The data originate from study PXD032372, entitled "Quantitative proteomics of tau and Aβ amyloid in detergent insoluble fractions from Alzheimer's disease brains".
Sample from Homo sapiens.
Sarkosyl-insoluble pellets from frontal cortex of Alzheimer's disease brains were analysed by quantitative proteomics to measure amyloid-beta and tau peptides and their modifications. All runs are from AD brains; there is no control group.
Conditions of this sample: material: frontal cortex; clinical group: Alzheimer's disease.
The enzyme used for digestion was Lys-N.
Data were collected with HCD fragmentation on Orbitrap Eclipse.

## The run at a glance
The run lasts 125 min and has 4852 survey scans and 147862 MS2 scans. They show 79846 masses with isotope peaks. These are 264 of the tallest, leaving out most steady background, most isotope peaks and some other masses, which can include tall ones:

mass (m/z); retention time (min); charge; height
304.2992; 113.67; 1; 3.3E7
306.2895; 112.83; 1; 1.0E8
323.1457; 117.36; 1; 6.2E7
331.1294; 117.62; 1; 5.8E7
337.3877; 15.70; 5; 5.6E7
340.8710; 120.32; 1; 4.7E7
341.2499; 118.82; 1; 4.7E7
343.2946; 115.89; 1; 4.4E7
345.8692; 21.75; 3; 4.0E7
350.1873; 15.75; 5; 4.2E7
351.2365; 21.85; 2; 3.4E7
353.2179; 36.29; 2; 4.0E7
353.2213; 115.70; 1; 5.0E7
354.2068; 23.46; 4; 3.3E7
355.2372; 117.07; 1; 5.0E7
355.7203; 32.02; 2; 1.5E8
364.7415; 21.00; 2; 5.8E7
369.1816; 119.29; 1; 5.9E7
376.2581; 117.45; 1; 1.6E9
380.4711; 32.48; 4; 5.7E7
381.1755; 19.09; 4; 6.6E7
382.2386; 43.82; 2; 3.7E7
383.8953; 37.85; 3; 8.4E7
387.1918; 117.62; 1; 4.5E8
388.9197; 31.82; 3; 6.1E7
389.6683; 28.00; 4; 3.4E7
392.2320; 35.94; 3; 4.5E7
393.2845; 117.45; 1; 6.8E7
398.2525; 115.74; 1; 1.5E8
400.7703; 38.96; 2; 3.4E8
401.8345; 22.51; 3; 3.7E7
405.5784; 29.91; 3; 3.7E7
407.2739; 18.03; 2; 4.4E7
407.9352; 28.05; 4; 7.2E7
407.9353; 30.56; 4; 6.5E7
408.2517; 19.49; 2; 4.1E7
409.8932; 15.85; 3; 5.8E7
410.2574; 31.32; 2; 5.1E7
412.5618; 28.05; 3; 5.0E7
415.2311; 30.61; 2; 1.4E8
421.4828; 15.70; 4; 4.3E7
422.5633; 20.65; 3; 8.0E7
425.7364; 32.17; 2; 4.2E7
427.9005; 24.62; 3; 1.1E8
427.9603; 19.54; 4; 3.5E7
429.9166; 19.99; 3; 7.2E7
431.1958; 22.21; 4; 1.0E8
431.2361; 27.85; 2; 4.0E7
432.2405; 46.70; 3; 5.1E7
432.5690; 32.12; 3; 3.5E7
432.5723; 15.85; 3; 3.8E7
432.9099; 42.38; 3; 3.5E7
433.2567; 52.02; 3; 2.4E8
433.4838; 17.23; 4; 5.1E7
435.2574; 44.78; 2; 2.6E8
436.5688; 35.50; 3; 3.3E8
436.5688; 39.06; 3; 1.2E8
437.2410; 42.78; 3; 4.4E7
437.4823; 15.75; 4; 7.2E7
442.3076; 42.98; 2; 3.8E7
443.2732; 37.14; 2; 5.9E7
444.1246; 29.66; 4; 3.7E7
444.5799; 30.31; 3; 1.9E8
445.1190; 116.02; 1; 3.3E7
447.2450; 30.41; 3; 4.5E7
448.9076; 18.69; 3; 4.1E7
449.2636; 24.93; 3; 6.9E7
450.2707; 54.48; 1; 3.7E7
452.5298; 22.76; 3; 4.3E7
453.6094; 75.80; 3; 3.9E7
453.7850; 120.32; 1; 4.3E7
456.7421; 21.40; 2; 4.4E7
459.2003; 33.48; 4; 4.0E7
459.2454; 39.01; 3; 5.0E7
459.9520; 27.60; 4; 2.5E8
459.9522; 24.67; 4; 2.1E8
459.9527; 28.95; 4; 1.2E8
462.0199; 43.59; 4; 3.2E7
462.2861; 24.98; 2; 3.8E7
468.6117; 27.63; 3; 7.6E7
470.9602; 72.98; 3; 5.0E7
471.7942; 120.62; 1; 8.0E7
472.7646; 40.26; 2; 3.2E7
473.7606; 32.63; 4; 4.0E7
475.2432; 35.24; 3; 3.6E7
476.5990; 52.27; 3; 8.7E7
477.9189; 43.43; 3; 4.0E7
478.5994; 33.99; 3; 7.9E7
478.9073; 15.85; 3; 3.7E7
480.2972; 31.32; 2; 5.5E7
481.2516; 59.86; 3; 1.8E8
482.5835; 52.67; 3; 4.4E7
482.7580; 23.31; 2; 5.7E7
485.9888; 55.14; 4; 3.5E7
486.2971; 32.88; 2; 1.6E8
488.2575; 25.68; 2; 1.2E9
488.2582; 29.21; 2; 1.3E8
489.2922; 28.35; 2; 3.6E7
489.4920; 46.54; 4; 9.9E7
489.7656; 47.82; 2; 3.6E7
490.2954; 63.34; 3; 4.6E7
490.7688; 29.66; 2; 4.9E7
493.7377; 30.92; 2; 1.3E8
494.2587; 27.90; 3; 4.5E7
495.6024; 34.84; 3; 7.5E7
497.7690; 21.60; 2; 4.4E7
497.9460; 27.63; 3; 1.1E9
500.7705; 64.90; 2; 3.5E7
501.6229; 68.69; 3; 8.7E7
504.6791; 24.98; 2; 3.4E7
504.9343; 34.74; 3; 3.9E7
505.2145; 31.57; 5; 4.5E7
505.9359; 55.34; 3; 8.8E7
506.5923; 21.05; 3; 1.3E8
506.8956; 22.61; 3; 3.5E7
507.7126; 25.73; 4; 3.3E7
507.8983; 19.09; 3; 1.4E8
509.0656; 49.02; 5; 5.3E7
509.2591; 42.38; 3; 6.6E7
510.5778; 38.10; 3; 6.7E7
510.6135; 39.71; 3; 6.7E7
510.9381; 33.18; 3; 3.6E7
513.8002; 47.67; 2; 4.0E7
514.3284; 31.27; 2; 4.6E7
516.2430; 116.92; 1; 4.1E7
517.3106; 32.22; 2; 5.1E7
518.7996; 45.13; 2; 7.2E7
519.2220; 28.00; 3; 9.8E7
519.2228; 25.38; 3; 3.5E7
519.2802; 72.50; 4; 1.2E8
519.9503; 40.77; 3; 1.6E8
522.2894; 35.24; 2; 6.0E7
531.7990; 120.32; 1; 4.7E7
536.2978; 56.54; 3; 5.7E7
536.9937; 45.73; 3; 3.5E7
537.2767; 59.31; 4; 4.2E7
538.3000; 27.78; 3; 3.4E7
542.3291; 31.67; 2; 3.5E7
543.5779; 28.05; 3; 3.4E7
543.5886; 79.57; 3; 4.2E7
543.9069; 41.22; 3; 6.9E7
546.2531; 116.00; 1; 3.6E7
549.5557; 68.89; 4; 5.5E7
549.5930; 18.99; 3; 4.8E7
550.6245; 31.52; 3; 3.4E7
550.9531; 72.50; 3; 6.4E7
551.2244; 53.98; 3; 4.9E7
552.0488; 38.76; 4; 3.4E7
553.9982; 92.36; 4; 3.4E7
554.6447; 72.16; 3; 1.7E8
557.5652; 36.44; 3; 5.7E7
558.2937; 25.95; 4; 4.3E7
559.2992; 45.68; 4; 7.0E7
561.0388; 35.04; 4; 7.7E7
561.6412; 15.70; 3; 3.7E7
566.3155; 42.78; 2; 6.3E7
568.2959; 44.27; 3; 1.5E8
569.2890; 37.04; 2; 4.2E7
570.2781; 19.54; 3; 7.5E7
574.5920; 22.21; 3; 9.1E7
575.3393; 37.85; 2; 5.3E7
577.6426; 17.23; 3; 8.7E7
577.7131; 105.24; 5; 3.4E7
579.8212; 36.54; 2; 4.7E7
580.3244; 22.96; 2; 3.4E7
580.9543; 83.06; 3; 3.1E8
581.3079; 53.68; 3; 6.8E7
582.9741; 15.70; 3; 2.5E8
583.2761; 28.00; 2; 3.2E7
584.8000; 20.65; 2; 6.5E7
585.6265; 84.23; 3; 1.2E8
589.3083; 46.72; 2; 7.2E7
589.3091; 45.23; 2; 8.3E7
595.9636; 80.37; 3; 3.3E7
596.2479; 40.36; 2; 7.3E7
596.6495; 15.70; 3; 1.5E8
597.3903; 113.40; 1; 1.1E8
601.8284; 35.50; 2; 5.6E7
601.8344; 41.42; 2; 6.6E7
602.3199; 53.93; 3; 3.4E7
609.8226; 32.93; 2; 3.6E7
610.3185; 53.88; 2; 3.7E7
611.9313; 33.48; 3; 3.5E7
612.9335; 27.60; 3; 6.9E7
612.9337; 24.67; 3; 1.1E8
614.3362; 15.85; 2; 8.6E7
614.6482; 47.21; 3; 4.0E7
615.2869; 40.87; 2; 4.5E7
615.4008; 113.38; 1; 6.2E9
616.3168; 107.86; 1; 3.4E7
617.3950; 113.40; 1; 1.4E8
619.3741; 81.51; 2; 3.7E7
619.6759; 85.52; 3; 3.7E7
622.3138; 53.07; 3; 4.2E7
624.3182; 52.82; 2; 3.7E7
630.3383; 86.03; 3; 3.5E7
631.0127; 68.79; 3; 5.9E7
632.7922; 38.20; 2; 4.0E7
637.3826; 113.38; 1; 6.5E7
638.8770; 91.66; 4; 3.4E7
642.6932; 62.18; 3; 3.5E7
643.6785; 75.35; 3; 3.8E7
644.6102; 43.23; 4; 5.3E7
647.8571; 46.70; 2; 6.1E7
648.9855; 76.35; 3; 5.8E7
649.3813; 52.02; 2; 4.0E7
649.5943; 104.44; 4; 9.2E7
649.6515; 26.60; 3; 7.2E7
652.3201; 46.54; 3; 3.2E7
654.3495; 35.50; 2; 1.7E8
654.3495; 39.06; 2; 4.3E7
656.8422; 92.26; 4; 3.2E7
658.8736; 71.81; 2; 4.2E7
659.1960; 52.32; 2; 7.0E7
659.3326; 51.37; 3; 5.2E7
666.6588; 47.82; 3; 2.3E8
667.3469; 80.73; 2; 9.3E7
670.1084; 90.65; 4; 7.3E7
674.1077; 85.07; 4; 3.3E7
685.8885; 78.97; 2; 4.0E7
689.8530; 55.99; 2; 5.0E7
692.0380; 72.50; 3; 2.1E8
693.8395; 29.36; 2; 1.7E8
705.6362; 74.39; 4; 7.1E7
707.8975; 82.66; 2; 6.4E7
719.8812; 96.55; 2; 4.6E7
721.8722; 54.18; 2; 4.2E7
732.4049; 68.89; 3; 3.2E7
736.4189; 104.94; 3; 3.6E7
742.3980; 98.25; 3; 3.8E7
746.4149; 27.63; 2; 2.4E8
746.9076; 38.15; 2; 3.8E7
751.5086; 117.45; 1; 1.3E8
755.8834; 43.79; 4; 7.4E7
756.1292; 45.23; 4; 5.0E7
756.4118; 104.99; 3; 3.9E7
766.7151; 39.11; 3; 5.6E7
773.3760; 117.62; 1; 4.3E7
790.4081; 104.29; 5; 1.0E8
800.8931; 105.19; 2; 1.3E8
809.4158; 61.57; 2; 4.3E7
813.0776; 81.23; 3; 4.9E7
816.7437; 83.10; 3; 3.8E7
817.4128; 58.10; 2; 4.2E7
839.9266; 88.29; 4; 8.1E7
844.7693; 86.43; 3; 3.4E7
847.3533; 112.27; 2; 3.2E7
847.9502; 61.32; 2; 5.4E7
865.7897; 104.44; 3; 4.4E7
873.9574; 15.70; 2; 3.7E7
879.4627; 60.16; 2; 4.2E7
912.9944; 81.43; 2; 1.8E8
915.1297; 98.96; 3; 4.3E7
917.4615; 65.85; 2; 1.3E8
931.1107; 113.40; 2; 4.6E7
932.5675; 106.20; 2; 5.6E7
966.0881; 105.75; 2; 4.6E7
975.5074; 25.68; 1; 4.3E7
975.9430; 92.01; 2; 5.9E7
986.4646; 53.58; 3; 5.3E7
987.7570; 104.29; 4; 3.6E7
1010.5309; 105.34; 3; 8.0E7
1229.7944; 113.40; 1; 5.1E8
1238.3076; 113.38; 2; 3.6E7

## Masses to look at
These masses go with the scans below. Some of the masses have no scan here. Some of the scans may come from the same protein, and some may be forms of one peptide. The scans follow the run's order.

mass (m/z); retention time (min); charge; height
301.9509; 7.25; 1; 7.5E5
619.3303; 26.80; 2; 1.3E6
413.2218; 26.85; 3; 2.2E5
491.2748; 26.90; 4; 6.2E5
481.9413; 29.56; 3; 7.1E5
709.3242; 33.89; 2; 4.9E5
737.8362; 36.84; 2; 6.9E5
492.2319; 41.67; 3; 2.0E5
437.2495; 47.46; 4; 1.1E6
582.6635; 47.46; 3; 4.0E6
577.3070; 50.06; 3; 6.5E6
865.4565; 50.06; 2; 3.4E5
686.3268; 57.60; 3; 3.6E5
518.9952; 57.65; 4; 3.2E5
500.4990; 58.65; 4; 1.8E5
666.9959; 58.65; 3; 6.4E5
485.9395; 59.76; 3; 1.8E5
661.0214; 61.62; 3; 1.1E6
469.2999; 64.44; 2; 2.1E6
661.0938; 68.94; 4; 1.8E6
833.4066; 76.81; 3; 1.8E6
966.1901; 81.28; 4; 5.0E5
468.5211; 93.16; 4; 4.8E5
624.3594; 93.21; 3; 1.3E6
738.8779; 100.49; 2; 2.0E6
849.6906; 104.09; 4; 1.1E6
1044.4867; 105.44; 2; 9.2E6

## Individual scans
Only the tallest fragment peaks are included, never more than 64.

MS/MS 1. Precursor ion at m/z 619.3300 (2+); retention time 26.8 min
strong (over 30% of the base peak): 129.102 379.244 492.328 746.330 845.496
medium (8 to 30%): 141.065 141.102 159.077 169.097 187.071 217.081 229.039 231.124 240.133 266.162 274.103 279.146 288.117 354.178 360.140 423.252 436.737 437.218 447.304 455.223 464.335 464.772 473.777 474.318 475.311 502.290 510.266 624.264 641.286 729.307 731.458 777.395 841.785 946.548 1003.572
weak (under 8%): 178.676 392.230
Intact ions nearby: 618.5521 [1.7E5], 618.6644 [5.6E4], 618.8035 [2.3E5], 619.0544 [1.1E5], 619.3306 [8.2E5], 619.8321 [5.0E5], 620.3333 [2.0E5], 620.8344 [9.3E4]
Best match: KHLIPAANTGES
Certainty: 99%
Also possible: none
From: 14-3-3 protein epsilon (YWHAE, P62258)
Fragment ions: 746.330 [y8] | 266.162 [b2] | 379.244 [b3] | 492.328 [b4] | 731.458 [b7] | 845.496 [b8] | 423.252 [b8²⁺] | 946.548 [b9] | 473.777 [b9²⁺] | 1003.572 [b10] | 502.290 [b10²⁺] | 217.081 [y2-H2O] | 274.103 [y3-H2O] | 729.307 [y8-NH3] | 474.318 [b4-H2O] | 464.772 [b9-H2O²⁺] | 464.335 [a4] | 141.065 [internal TG-H2O] | 141.102 [internal PA-CO] | 159.077 [internal TG] | 169.097 [internal PA] | 187.071 [internal GE] | 240.133 [internal PAA] | 288.117 [internal TGE] | 354.178 [internal PAAN] | 455.223 [internal PAANT]

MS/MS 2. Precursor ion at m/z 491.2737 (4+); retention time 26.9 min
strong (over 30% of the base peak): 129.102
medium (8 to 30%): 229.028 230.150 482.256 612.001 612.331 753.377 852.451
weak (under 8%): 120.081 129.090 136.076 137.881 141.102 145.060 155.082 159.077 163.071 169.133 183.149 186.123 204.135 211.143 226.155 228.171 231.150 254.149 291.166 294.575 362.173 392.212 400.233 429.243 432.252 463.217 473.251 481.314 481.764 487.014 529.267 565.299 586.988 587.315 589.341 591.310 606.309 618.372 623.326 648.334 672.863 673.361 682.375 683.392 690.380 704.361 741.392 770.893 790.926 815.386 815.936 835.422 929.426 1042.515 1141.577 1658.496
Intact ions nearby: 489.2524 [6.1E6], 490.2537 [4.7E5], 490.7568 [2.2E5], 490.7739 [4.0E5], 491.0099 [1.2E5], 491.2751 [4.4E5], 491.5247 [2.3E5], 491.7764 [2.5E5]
Best match: KPGVVHVIDVDRGEEKKG
Certainty: 90%
Also possible: none
From: Aquaporin-4 (AQP4, P55087)
Fragment ions: 204.135 [y2] | 623.326 [y11²⁺] | 672.863 [y12²⁺] | 741.392 [y13²⁺] | 790.926 [y14²⁺] | 612.001 [y17³⁺] | 226.155 [b2] | 481.314 [b5] | 618.372 [b6] | 815.936 [b15²⁺] | 586.988 [b16³⁺] | 186.123 [y2-H2O] | 487.014 [p-NH3⁴⁺] | 612.331 [y17³⁺ isotope] | 673.361 [y12²⁺ isotope]
Apparently also in the isolation window: KVFDVTKGS (2+, m/z 490.77): 163.071 [y2] | 228.171 [b2] | 291.166 [y3] | 392.212 [y4] | 606.309 [y6] | 690.380 [b6] | 753.377 [y7] | 852.451 [y8]

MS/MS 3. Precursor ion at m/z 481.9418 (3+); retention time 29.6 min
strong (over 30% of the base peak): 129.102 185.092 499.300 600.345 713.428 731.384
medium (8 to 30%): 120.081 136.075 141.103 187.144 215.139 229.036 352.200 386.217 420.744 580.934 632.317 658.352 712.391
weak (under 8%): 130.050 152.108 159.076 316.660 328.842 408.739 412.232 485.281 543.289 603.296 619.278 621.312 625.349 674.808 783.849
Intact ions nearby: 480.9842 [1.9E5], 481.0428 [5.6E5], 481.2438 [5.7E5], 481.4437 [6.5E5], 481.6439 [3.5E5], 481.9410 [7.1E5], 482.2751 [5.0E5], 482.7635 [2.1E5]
Best match: KKGC(+57.02)TGVITLNRP
Certainty: 99%
Also possible: none
From: 3-hydroxyisobutyryl-CoA hydrolase, mitochondrial (HIBCH, Q6NVY1)
Fragment ions: 386.217 [y3] | 499.300 [y4] | 600.345 [y5] | 713.428 [y6] | 658.352 [y12²⁺] | 129.102 [b2²⁺] | 632.317 [b6] | 316.660 [b6²⁺] | 731.384 [b7] | 159.076 [internal TG] | 187.144 [internal IT-CO] | 215.139 [internal IT] | 485.281 [internal TLNR]

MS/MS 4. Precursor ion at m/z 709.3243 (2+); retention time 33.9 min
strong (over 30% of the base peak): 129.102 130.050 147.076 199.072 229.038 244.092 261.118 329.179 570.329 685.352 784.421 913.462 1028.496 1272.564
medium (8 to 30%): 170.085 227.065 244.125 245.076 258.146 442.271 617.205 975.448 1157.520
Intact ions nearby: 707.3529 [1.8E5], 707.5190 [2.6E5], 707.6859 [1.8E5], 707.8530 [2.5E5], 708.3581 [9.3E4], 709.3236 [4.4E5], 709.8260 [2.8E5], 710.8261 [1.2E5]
Best match: KEALQDVEDENQ
Certainty: 99%
Also possible: none
From: 14-3-3 protein epsilon (YWHAE, P62258)
Fragment ions: 147.076 [y1] | 261.118 [y2] | 258.146 [b2] | 329.179 [b3] | 442.271 [b4] | 570.329 [b5] | 685.352 [b6] | 784.421 [b7] | 913.462 [b8] | 1028.496 [b9] | 1157.520 [b10] | 130.050 [y1-NH3] | 244.092 [y2-NH3] | 617.205 [y5-NH3] | 227.065 [internal ED-H2O] | 245.076 [internal ED]

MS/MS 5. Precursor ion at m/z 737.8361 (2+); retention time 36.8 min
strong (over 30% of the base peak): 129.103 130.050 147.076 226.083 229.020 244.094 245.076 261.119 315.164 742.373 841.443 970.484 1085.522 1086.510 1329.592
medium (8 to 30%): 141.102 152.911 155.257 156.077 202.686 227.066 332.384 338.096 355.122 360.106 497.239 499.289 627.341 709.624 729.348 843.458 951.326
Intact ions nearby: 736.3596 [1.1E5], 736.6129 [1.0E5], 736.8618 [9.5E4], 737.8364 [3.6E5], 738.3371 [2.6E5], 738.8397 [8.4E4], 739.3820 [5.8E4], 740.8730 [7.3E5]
Compared with scan 4, this peptide measures about 57.02 Da heavier. The peaks in common include scan 4's y1 and y2. Shifted by that mass: that scan's b2 to 315.164, b4 to 499.289, b5 to 627.341, b6 to 742.373, b7 to 841.443.
Best match: KE(+57.02)ALQDVEDENQ
Certainty: 60%
Also possible: (+57.02)-KEALQDVEDENQ 10%
Positional isomers that this scan does not fully resolve.
From: 14-3-3 protein epsilon (YWHAE, P62258), if the peptide is right
Fragment ions (top candidate): 147.076 [y1] | 261.119 [y2] | 315.164 [b2] | 499.289 [b4] | 627.341 [b5] | 742.373 [b6] | 841.443 [b7] | 970.484 [b8] | 1085.522 [b9] | 130.050 [y1-NH3] | 244.094 [y2-NH3] | 227.066 [internal ED-H2O] | 245.076 [internal ED]

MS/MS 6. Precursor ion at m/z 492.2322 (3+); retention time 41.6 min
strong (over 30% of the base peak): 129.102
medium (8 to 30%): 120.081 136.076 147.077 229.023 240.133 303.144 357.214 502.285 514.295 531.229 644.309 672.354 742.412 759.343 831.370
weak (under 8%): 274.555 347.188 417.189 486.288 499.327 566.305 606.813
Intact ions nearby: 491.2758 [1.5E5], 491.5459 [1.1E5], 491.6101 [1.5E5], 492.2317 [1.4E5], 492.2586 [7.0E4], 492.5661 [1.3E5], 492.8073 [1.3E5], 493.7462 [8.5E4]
Best match: KEVTEEDLNNHF
Certainty: 99%
Also possible: none
From: 3-hydroxyisobutyryl-CoA hydrolase, mitochondrial (HIBCH, Q6NVY1)
Fragment ions: 303.144 [y2] | 417.189 [y3] | 531.229 [y4] | 644.309 [y5] | 759.343 [y6] | 357.214 [b3] | 831.370 [b7] | 240.133 [b2-H2O] | 120.081 [immonium F]

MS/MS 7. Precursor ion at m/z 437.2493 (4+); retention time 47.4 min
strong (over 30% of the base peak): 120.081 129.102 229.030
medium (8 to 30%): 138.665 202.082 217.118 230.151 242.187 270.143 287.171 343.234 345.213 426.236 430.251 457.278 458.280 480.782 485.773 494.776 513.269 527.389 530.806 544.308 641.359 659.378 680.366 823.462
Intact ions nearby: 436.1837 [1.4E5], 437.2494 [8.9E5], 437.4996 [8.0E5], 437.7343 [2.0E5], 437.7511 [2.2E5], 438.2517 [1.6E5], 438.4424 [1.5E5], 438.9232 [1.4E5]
Best match: KGTPEKVFTVSNIKTP
Certainty: 99%
Also possible: none
From: Synaptic vesicle glycoprotein 2B (SV2B, Q7L1I2)
Fragment ions: 217.118 [y2] | 345.213 [y3] | 659.378 [y6] | 430.251 [y8²⁺] | 287.171 [b3] | 513.269 [b5] | 641.359 [b6] | 494.776 [b9²⁺] | 544.308 [b10²⁺] | 270.143 [b3-NH3] | 485.773 [b9-H2O²⁺] | 202.082 [internal SN] | 230.151 [internal KT] | 242.187 [internal IK] | 343.234 [internal IKT] | 457.278 [internal NIKT] | 120.081 [immonium F]

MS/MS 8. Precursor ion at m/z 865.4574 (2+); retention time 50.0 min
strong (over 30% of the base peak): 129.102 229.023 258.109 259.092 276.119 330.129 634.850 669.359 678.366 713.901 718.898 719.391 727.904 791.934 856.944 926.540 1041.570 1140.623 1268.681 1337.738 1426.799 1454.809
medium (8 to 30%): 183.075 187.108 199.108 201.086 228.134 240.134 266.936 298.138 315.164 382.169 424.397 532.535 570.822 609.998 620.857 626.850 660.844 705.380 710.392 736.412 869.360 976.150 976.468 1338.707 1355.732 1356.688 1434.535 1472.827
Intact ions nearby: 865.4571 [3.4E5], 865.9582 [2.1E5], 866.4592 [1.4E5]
Best match: KEAASRGILDVQSVQE
Certainty: 90%
Also possible: none
From: Small VCP/p97-interacting protein (SVIP, Q8NHG7)
Fragment ions: 276.119 [y2] | 926.540 [b9] | 1041.570 [b10] | 1140.623 [b11] | 570.822 [b11²⁺] | 1268.681 [b12] | 634.850 [b12²⁺] | 1355.732 [b13] | 678.366 [b13²⁺] | 1454.809 [b14] | 727.904 [b14²⁺] | 791.934 [b15²⁺] | 258.109 [y2-H2O] | 259.092 [y2-NH3] | 240.134 [b2-H2O] | 1337.738 [b13-H2O] | 1338.707 [b13-NH3] | 669.359 [b13-H2O²⁺] | 718.898 [b14-H2O²⁺] | 719.391 [b14-NH3²⁺] | 1426.799 [a14] | 856.944 [p-NH3²⁺] | 183.075 [internal EA-H2O] | 187.108 [internal SV] | 201.086 [internal EA] | 228.134 [internal VQ] | 315.164 [internal VQS]

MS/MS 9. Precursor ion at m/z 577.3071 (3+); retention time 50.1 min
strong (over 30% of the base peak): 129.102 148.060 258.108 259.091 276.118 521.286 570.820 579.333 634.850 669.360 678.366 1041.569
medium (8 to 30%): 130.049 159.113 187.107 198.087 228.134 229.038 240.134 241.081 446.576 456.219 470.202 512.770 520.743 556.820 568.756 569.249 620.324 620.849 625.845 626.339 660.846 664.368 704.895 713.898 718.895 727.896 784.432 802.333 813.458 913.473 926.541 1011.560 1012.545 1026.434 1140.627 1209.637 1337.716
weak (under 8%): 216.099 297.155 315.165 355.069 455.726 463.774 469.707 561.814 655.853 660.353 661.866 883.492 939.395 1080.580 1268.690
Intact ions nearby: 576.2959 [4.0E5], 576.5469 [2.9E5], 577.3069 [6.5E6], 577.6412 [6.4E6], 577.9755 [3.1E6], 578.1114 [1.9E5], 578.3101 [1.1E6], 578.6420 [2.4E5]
The same neutral mass as scan 8, at another charge and at about the same time. Shared peaks include scan 8's b10, b11, b11²⁺, b12, b12²⁺, b13²⁺, b14²⁺ and y2.
Best match: KEAASRGILDVQSVQE
Certainty: 99%
Also possible: none
From: Small VCP/p97-interacting protein (SVIP, Q8NHG7)
Fragment ions: 148.060 [y1] | 276.118 [y2] | 813.458 [b8] | 926.541 [b9] | 463.774 [b9²⁺] | 1041.569 [b10] | 521.286 [b10²⁺] | 1140.627 [b11] | 570.820 [b11²⁺] | 1268.690 [b12] | 634.850 [b12²⁺] | 678.366 [b13²⁺] | 727.896 [b14²⁺] | 130.049 [y1-H2O] | 258.108 [y2-H2O] | 259.091 [y2-NH3] | 240.134 [b2-H2O] | 512.770 [b10-NH3²⁺] | 561.814 [b11-H2O²⁺] | 625.845 [b12-H2O²⁺] | 626.339 [b12-NH3²⁺] | 1337.716 [b13-H2O] | 669.360 [b13-H2O²⁺] | 718.895 [b14-H2O²⁺] | 159.113 [internal SV-CO] | 187.107 [internal SV] | 198.087 [internal QS-H2O] | 216.099 [internal QS] | 228.134 [internal VQ] | 297.155 [internal VQS-H2O] | 315.165 [internal VQS]

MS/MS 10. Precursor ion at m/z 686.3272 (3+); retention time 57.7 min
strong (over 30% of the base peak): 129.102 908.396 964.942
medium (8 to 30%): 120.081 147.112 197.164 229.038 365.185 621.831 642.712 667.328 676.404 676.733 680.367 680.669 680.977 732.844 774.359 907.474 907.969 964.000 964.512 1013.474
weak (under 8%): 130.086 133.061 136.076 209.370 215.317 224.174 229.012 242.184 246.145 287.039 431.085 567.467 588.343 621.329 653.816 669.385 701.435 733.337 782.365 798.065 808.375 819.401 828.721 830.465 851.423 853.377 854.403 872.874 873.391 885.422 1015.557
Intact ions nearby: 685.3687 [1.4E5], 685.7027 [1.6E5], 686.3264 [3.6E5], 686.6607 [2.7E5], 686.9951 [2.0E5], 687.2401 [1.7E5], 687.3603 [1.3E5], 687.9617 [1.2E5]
Best match: KLAEQAERYDEMVESMK
Certainty: 99%
Also possible: none
From: 14-3-3 protein epsilon (YWHAE, P62258)
Fragment ions: 147.112 [y1] | 365.185 [y3] | 853.377 [y7] | 872.874 [y14²⁺] | 908.396 [y15²⁺] | 964.942 [y16²⁺] | 242.184 [b2] | 667.328 [b11²⁺] | 732.844 [b12²⁺] | 782.365 [b13²⁺] | 129.102 [y1-H2O] | 130.086 [y1-NH3] | 224.174 [b2-H2O] | 136.076 [immonium Y]

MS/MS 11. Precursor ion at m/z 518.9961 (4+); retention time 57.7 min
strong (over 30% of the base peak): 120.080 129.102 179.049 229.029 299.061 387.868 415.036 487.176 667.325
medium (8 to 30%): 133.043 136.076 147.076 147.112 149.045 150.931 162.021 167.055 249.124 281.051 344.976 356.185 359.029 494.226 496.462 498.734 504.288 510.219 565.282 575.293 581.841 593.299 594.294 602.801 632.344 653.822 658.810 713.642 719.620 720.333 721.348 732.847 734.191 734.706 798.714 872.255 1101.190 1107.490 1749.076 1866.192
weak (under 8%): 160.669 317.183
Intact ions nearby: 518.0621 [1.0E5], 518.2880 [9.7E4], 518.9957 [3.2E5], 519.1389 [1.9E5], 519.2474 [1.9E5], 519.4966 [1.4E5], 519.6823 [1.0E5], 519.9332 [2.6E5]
Best match: KLAEQAERYDEMVESM(+15.99)K
Certainty: 50%
Also possible: KLAEQAERYDEM(+15.99)VESMK 40%
Positional isomers that this scan does not fully resolve.
From: 14-3-3 protein epsilon (YWHAE, P62258)
Fragment ions (top candidate): 147.112 [y1] | 510.219 [y4] | 602.801 [b10²⁺] | 667.325 [b11²⁺] | 732.847 [b12²⁺] | 129.102 [y1-H2O] | 317.183 [y3-CH4SO] | 594.294 [b10-NH3²⁺] | 658.810 [b11-NH3²⁺] | 136.076 [immonium Y]

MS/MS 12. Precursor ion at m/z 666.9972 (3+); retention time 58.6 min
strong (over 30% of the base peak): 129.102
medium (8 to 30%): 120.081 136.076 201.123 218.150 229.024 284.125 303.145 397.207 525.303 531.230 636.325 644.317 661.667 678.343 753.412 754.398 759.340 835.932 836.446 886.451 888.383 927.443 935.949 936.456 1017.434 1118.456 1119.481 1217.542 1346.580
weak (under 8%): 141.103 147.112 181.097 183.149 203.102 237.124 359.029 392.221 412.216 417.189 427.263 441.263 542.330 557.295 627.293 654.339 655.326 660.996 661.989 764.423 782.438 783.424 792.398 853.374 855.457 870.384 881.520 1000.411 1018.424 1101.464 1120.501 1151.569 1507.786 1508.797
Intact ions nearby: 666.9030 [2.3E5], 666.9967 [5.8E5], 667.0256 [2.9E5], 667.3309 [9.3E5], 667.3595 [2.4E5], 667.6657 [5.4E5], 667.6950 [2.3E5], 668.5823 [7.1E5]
Relative to scan 6, the neutral mass is about 524.30 Da heavier. Shared peaks include scan 6's y2, y3, y4, y5 and y6. Moved by the same mass: scan 6's b3 to 881.520 (b8 here).
Best match: KPADLKEVTEEDLNNHF
Certainty: 99%
Also possible: none
From: 3-hydroxyisobutyryl-CoA hydrolase, mitochondrial (HIBCH, Q6NVY1)
Fragment ions: 303.145 [y2] | 417.189 [y3] | 531.230 [y4] | 644.317 [y5] | 759.340 [y6] | 888.383 [y7] | 1017.434 [y8] | 1118.456 [y9] | 1217.542 [y10] | 1346.580 [y11] | 935.949 [y16²⁺] | 412.216 [b4] | 525.303 [b5] | 782.438 [b7] | 881.520 [b8] | 441.263 [b8²⁺] | 678.343 [b12²⁺] | 627.293 [y5-NH3] | 870.384 [y7-H2O] | 1000.411 [y8-NH3] | 1101.464 [y9-NH3] | 927.443 [y16-NH3²⁺] | 764.423 [b7-H2O] | 660.996 [p-H2O³⁺] | 284.125 [internal PAD] | 397.207 [internal PADL] | 120.081 [immonium F] | 936.456 [y16²⁺ isotope]

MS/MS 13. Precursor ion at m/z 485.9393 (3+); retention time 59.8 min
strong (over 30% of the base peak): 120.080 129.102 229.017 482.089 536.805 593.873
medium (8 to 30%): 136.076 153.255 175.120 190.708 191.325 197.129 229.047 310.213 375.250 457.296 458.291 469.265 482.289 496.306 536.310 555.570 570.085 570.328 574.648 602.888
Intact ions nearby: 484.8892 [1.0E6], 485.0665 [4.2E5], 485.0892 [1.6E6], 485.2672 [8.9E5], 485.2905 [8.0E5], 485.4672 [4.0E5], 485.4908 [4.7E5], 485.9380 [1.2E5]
Best match: not identified

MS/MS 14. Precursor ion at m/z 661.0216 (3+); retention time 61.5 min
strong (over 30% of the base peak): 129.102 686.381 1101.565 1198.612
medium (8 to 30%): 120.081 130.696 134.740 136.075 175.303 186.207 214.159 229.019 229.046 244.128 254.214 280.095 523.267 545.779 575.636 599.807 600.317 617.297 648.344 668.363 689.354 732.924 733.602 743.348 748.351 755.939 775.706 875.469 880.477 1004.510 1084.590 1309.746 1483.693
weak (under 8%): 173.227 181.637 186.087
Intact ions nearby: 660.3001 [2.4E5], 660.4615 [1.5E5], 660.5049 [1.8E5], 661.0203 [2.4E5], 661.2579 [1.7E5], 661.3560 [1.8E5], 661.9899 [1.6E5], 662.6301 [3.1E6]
Best match: KQIATSGPPPEGGLRWTVS
Certainty: 90%
Also possible: none
From: Small VCP/p97-interacting protein (SVIP, Q8NHG7)
Fragment ions: 648.344 [y5] | 875.469 [y8] | 1004.510 [y9] | 1101.565 [y10] | 1198.612 [y11] | 599.807 [y11²⁺] | 575.636 [y17³⁺] | 686.381 [b7] | 880.477 [b9] | 120.081 [b2-H2O²⁺] | 668.363 [b7-H2O]

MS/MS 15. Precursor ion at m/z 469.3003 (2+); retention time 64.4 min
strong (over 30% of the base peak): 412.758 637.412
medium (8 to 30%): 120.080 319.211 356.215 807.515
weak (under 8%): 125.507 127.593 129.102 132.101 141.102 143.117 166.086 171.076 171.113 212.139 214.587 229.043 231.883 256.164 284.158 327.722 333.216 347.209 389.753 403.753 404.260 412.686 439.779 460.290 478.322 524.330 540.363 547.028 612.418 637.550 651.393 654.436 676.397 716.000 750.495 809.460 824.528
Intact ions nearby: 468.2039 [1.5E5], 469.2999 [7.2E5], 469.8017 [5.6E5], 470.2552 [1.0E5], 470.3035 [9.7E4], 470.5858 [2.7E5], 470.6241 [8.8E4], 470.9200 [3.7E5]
Best match: (+42.01)-AGLPRRII
Certainty: 75%
Also possible: none
From: Ubiquitin-conjugating enzyme E2 N (UBE2N, P61088), if the peptide is right
Fragment ions: 132.101 [y1] | 654.436 [y5] | 327.722 [y5²⁺] | 171.076 [b2] | 284.158 [b3] | 347.209 [b6²⁺] | 403.753 [b7²⁺] | 540.363 [y4-NH3] | 637.412 [y5-NH3] | 319.211 [y5-NH3²⁺] | 750.495 [y6-NH3] | 807.515 [y7-NH3] | 404.260 [y7-NH3²⁺] | 256.164 [a3] | 460.290 [p-H2O²⁺]

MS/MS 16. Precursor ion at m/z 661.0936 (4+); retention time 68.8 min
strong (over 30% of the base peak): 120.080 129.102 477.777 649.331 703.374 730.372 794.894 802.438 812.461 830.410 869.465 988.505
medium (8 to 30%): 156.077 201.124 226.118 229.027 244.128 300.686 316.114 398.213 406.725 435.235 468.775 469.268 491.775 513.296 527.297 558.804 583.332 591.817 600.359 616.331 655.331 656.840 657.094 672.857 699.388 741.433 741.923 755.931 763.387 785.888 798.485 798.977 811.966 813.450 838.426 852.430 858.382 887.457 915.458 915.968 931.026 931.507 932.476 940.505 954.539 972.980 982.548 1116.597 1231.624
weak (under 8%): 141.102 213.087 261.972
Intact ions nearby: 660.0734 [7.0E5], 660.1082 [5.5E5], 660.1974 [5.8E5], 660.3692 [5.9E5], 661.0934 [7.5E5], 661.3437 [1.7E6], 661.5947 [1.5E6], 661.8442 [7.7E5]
Best match: KARPFPDGLAEDIDKGEVSARQEL
Certainty: 99%
Also possible: none
From: Elongation factor 2 (EEF2, P13639)
Fragment ions: 703.374 [y6] | 802.438 [y7] | 988.505 [y9] | 1116.597 [y10] | 558.804 [y10²⁺] | 1231.624 [y11] | 672.857 [y12²⁺] | 730.372 [y13²⁺] | 794.894 [y14²⁺] | 830.410 [y15²⁺] | 915.458 [y17²⁺] | 972.980 [y18²⁺] | 838.426 [y23³⁺] | 600.359 [b5] | 300.686 [b5²⁺] | 406.725 [b7²⁺] | 869.465 [b8] | 435.235 [b8²⁺] | 982.548 [b9] | 491.775 [b9²⁺] | 527.297 [b10²⁺] | 591.817 [b11²⁺] | 649.331 [b12²⁺] | 763.387 [b14²⁺] | 785.888 [y14-H2O²⁺] | 583.332 [b5-NH3] | 398.213 [b7-NH3²⁺] | 852.430 [b8-NH3] | 656.840 [p-NH3⁴⁺] | 213.087 [internal PD] | 244.128 [internal DK] | 316.114 [internal AED] | 120.080 [immonium F] | 657.094 [p-NH3⁴⁺ isotope] | 915.968 [y17²⁺ isotope]

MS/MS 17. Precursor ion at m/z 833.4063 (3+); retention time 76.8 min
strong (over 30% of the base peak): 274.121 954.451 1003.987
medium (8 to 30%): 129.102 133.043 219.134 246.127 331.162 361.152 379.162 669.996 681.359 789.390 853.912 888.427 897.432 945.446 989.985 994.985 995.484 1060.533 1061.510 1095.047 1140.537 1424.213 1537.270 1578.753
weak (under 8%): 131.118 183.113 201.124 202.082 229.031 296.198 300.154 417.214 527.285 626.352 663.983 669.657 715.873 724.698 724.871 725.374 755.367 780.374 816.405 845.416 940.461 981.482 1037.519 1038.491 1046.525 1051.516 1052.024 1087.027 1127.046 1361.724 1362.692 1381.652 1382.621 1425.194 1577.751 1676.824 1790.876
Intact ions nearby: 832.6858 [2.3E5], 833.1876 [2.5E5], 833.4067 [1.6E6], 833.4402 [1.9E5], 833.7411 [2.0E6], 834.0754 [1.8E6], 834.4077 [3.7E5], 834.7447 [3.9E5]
Best match: KSDPVVSYRETVSEESNVLC(+57.02)LS
Certainty: 99%
Also possible: none
From: Elongation factor 2 (EEF2, P13639)
Fragment ions: 219.134 [y2] | 379.162 [y3] | 331.162 [b3] | 527.285 [b5] | 626.352 [b6] | 1361.724 [b12] | 681.359 [b12²⁺] | 724.871 [b13²⁺] | 1577.751 [b14] | 789.390 [b14²⁺] | 853.912 [b15²⁺] | 897.432 [b16²⁺] | 954.451 [b17²⁺] | 1003.987 [b18²⁺] | 1060.533 [b19²⁺] | 1140.537 [b20²⁺] | 201.124 [y2-H2O] | 361.152 [y3-H2O] | 715.873 [b13-H2O²⁺] | 780.374 [b14-H2O²⁺] | 845.416 [b15-NH3²⁺] | 888.427 [b16-H2O²⁺] | 945.446 [b17-H2O²⁺] | 994.985 [b18-H2O²⁺] | 995.484 [b18-NH3²⁺] | 1051.516 [b19-H2O²⁺] | 1052.024 [b19-NH3²⁺] | 202.082 [internal SN] | 246.127 [internal LC(+57.02)-CO] | 274.121 [internal LC(+57.02)] | 296.198 [internal PVV] | 133.043 [immonium C(cam)] | 725.374 [b13²⁺ isotope] | 1578.753 [b14 isotope]

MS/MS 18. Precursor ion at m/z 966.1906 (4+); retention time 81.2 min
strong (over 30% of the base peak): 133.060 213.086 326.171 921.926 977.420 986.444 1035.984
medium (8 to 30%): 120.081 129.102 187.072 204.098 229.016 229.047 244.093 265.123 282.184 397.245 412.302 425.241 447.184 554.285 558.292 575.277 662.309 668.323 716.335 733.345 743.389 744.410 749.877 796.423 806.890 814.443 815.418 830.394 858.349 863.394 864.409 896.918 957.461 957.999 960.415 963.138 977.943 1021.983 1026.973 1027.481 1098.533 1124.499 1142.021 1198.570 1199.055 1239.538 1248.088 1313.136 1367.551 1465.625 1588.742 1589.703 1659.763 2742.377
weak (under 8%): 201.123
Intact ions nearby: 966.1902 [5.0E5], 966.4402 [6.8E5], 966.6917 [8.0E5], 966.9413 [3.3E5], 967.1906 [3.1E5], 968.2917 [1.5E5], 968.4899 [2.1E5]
Best match: KQSVDGKAPLATGEDDDDEVPDLVENFDEASKNEAN
Certainty: 99%
Also possible: none
From: Transcription factor BTF3 (BTF3, P20290)
Fragment ions: 133.060 [y1] | 204.098 [y2] | 447.184 [y4] | 575.277 [y5] | 662.309 [y6] | 733.345 [y7] | 977.420 [y9] | 1124.499 [y10] | 1367.551 [y12] | 558.292 [b5] | 814.443 [b8] | 806.890 [b16²⁺] | 864.409 [b17²⁺] | 921.926 [b18²⁺] | 986.444 [b19²⁺] | 1035.984 [b20²⁺] | 1142.021 [b22²⁺] | 1198.570 [b23²⁺] | 1248.088 [b24²⁺] | 187.072 [y2-NH3] | 716.335 [y7-NH3] | 120.081 [b2-H2O²⁺] | 796.423 [b8-H2O] | 977.943 [b19-NH3²⁺] | 1026.973 [b20-H2O²⁺] | 1027.481 [b20-NH3²⁺] | 213.086 [internal PD] | 244.093 [internal EN] | 326.171 [internal EVP] | 425.241 [internal VPDL] | 554.285 [internal PDLVE] | 668.323 [internal PDLVEN]

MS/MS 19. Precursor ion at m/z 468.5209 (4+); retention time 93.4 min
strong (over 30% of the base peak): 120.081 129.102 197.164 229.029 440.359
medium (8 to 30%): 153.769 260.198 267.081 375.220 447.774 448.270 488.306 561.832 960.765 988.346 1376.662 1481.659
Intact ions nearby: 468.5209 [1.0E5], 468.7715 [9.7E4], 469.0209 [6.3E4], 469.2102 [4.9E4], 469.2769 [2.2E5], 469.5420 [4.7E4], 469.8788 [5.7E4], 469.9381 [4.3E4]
Best match: KGLKEGIPALDNFLDKL
Certainty: 90%
Also possible: none
From: Elongation factor 2 (EEF2, P13639)
Fragment ions: 260.198 [y2] | 375.220 [y3] | 488.306 [y4] | 447.774 [b9²⁺] | 561.832 [b11²⁺] | 120.081 [immonium F]

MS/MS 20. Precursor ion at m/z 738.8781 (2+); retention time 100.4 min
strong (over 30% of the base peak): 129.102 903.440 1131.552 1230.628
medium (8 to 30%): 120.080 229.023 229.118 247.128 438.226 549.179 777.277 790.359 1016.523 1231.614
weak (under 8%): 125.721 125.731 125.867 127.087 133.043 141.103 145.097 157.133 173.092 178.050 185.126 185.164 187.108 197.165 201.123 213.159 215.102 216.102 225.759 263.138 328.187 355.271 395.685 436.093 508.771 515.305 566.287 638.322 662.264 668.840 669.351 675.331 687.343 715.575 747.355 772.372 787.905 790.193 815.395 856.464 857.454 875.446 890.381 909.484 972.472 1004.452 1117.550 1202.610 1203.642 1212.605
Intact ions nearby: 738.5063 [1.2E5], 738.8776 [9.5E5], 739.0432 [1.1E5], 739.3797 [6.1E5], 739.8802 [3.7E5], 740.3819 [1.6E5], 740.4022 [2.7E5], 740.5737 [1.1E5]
Best match: KLIC(+57.02)C(+57.02)DILDVLD
Certainty: 99%
Also possible: none
From: 14-3-3 protein epsilon (YWHAE, P62258)
Fragment ions: 247.128 [y2] | 355.271 [b3] | 515.305 [b4] | 675.331 [b5] | 790.359 [b6] | 395.685 [b6²⁺] | 903.440 [b7] | 1016.523 [b8] | 508.771 [b8²⁺] | 1131.552 [b9] | 566.287 [b9²⁺] | 1230.628 [b10] | 229.118 [y2-H2O] | 328.187 [y3-H2O] | 1212.605 [b10-H2O] | 875.446 [a7] | 185.164 [internal VL-CO] | 187.108 [internal DV-CO] | 213.159 [internal VL] | 215.102 [internal DV] | 436.093 [internal C(+57.02)C(+57.02)D] | 549.179 [internal IC(+57.02)C(+57.02)D] | 133.043 [immonium C(cam)]

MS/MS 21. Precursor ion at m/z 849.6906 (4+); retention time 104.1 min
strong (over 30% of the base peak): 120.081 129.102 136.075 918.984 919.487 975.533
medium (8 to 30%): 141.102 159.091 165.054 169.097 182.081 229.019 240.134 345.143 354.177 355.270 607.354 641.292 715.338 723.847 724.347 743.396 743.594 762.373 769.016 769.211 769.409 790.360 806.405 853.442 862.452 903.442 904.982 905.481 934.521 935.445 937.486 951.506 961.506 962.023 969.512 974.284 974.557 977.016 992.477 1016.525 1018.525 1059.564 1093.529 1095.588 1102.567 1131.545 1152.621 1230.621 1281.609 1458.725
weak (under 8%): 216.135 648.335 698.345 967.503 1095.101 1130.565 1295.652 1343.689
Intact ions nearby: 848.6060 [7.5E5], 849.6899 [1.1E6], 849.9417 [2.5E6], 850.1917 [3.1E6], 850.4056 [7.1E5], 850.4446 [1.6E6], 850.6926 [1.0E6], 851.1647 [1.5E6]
Against scan 20, the neutral mass is about 1918.99 Da heavier. Shared peaks include that scan's b3, b6, b7, b8, b9 and b10.
Best match: KLIC(+57.02)C(+57.02)DILDVLDKHLIPAANTGESKVFYY
Certainty: 99%
Also possible: none
From: 14-3-3 protein epsilon (YWHAE, P62258)
Fragment ions: 182.081 [y1] | 345.143 [y2] | 806.405 [y6] | 935.445 [y7] | 992.477 [y8] | 1093.529 [y9] | 723.847 [y13²⁺] | 969.512 [y17²⁺] | 355.270 [b3] | 790.360 [b6] | 903.442 [b7] | 1016.525 [b8] | 1131.545 [b9] | 1230.621 [b10] | 1343.689 [b11] | 1458.725 [b12] | 862.452 [b14²⁺] | 918.984 [b15²⁺] | 975.533 [b16²⁺] | 1059.564 [b18²⁺] | 1095.101 [b19²⁺] | 1295.652 [b23²⁺] | 715.338 [y13-NH3²⁺] | 1018.525 [y18-NH3²⁺] | 853.442 [b14-H2O²⁺] | 141.102 [internal PA-CO] | 169.097 [internal PA] | 216.135 [internal SK] | 240.134 [internal PAA] | 354.177 [internal PAAN] | 120.081 [immonium F] | 136.075 [immonium Y] | 724.347 [y13²⁺ isotope] | 919.487 [b15²⁺ isotope]

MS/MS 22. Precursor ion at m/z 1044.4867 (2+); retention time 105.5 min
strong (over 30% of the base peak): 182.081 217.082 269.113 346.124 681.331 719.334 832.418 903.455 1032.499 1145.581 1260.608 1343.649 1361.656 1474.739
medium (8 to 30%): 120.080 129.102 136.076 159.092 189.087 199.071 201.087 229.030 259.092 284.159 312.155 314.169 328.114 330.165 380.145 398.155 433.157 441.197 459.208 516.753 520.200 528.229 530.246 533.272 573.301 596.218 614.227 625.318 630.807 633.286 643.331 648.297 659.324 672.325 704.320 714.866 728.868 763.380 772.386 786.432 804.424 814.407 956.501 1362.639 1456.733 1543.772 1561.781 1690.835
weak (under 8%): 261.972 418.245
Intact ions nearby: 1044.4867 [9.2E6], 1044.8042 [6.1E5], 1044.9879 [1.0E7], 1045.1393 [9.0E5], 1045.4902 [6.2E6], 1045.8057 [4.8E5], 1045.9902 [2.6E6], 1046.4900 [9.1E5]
Best match: KAAFDDAIAELDTLSEESY
Certainty: 99%
Also possible: none
From: 14-3-3 protein epsilon (YWHAE, P62258)
Fragment ions: 182.081 [y1] | 269.113 [y2] | 398.155 [y3] | 614.227 [y5] | 418.245 [b4] | 533.272 [b5] | 648.297 [b6] | 719.334 [b7] | 832.418 [b8] | 903.455 [b9] | 1032.499 [b10] | 516.753 [b10²⁺] | 1145.581 [b11] | 1260.608 [b12] | 630.807 [b12²⁺] | 1361.656 [b13] | 681.331 [b13²⁺] | 1474.739 [b14] | 1561.781 [b15] | 380.145 [y3-H2O] | 596.218 [y5-H2O] | 814.407 [b8-H2O] | 1343.649 [b13-H2O] | 672.325 [b13-H2O²⁺] | 1456.733 [b14-H2O] | 728.868 [b14-H2O²⁺] | 1543.772 [b15-H2O] | 772.386 [b15-H2O²⁺] | 804.424 [a8] | 189.087 [internal DT-CO] | 199.071 [internal DT-H2O] | 201.087 [internal AE] | 217.082 [internal DT] | 259.092 [internal EE] | 312.155 [internal LDT-H2O] | 314.169 [internal IAE] | 328.114 [internal SEE-H2O] | 330.165 [internal LDT] | 346.124 [internal SEE] | 433.157 [internal SEES] | 459.208 [internal ELDT] | 120.080 [immonium F] | 136.076 [immonium Y]

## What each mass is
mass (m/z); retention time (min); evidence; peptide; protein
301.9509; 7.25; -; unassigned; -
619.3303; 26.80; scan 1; KHLIPAANTGES; YWHAE
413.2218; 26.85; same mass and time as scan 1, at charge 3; KHLIPAANTGES; YWHAE
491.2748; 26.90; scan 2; KPGVVHVIDVDRGEEKKG; AQP4
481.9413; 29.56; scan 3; KKGC(+57.02)TGVITLNRP; HIBCH
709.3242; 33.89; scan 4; KEALQDVEDENQ; YWHAE
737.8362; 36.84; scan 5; KE(+57.02)ALQDVEDENQ (uncertain); YWHAE, if the peptide is right
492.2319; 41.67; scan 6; KEVTEEDLNNHF; HIBCH
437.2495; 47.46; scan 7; KGTPEKVFTVSNIKTP; SV2B
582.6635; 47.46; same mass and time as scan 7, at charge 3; KGTPEKVFTVSNIKTP; SV2B
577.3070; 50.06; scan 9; KEAASRGILDVQSVQE; SVIP
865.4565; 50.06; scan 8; KEAASRGILDVQSVQE; SVIP
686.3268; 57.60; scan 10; KLAEQAERYDEMVESMK; YWHAE
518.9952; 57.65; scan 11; KLAEQAERYDEMVESM(+15.99)K (site uncertain); YWHAE
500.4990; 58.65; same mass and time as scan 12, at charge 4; KPADLKEVTEEDLNNHF; HIBCH
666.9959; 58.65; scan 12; KPADLKEVTEEDLNNHF; HIBCH
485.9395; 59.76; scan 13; unassigned; -
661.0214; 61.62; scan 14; KQIATSGPPPEGGLRWTVS; SVIP
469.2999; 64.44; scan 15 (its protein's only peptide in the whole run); (+42.01)-AGLPRRII (uncertain); UBE2N, if the peptide is right (rests on one peptide)
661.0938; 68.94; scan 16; KARPFPDGLAEDIDKGEVSARQEL; EEF2
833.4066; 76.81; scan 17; KSDPVVSYRETVSEESNVLC(+57.02)LS; EEF2
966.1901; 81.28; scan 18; KQSVDGKAPLATGEDDDDEVPDLVENFDEASKNEAN; BTF3
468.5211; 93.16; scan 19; KGLKEGIPALDNFLDKL; EEF2
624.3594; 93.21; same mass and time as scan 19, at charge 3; KGLKEGIPALDNFLDKL; EEF2
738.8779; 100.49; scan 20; KLIC(+57.02)C(+57.02)DILDVLD; YWHAE
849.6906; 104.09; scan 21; KLIC(+57.02)C(+57.02)DILDVLDKHLIPAANTGESKVFYY; YWHAE
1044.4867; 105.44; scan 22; KAAFDDAIAELDTLSEESY; YWHAE

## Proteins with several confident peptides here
- Scans 1, 4, 10, 11, 20, 21 and 22: 6 peptides of 14-3-3 protein epsilon (YWHAE, P62258). These scans cover residues 12-28, 94-122, 196-214 and 244-255 of its 255 residues. Scan 5 may belong here too.
- Scans 3, 6 and 12: 3 peptides of 3-hydroxyisobutyryl-CoA hydrolase, mitochondrial (HIBCH, Q6NVY1). These scans cover residues 42-54 and 360-376 of its 386 residues.
- Scans 8, 9 and 14: 2 peptides of Small VCP/p97-interacting protein (SVIP, Q8NHG7). These scans cover residues 34-49 and 59-77 of its 77 residues.
- Scans 16, 17 and 19: 3 peptides of Elongation factor 2 (EEF2, P13639). These scans cover residues 572-593, 605-628 and 842-858 of its 858 residues.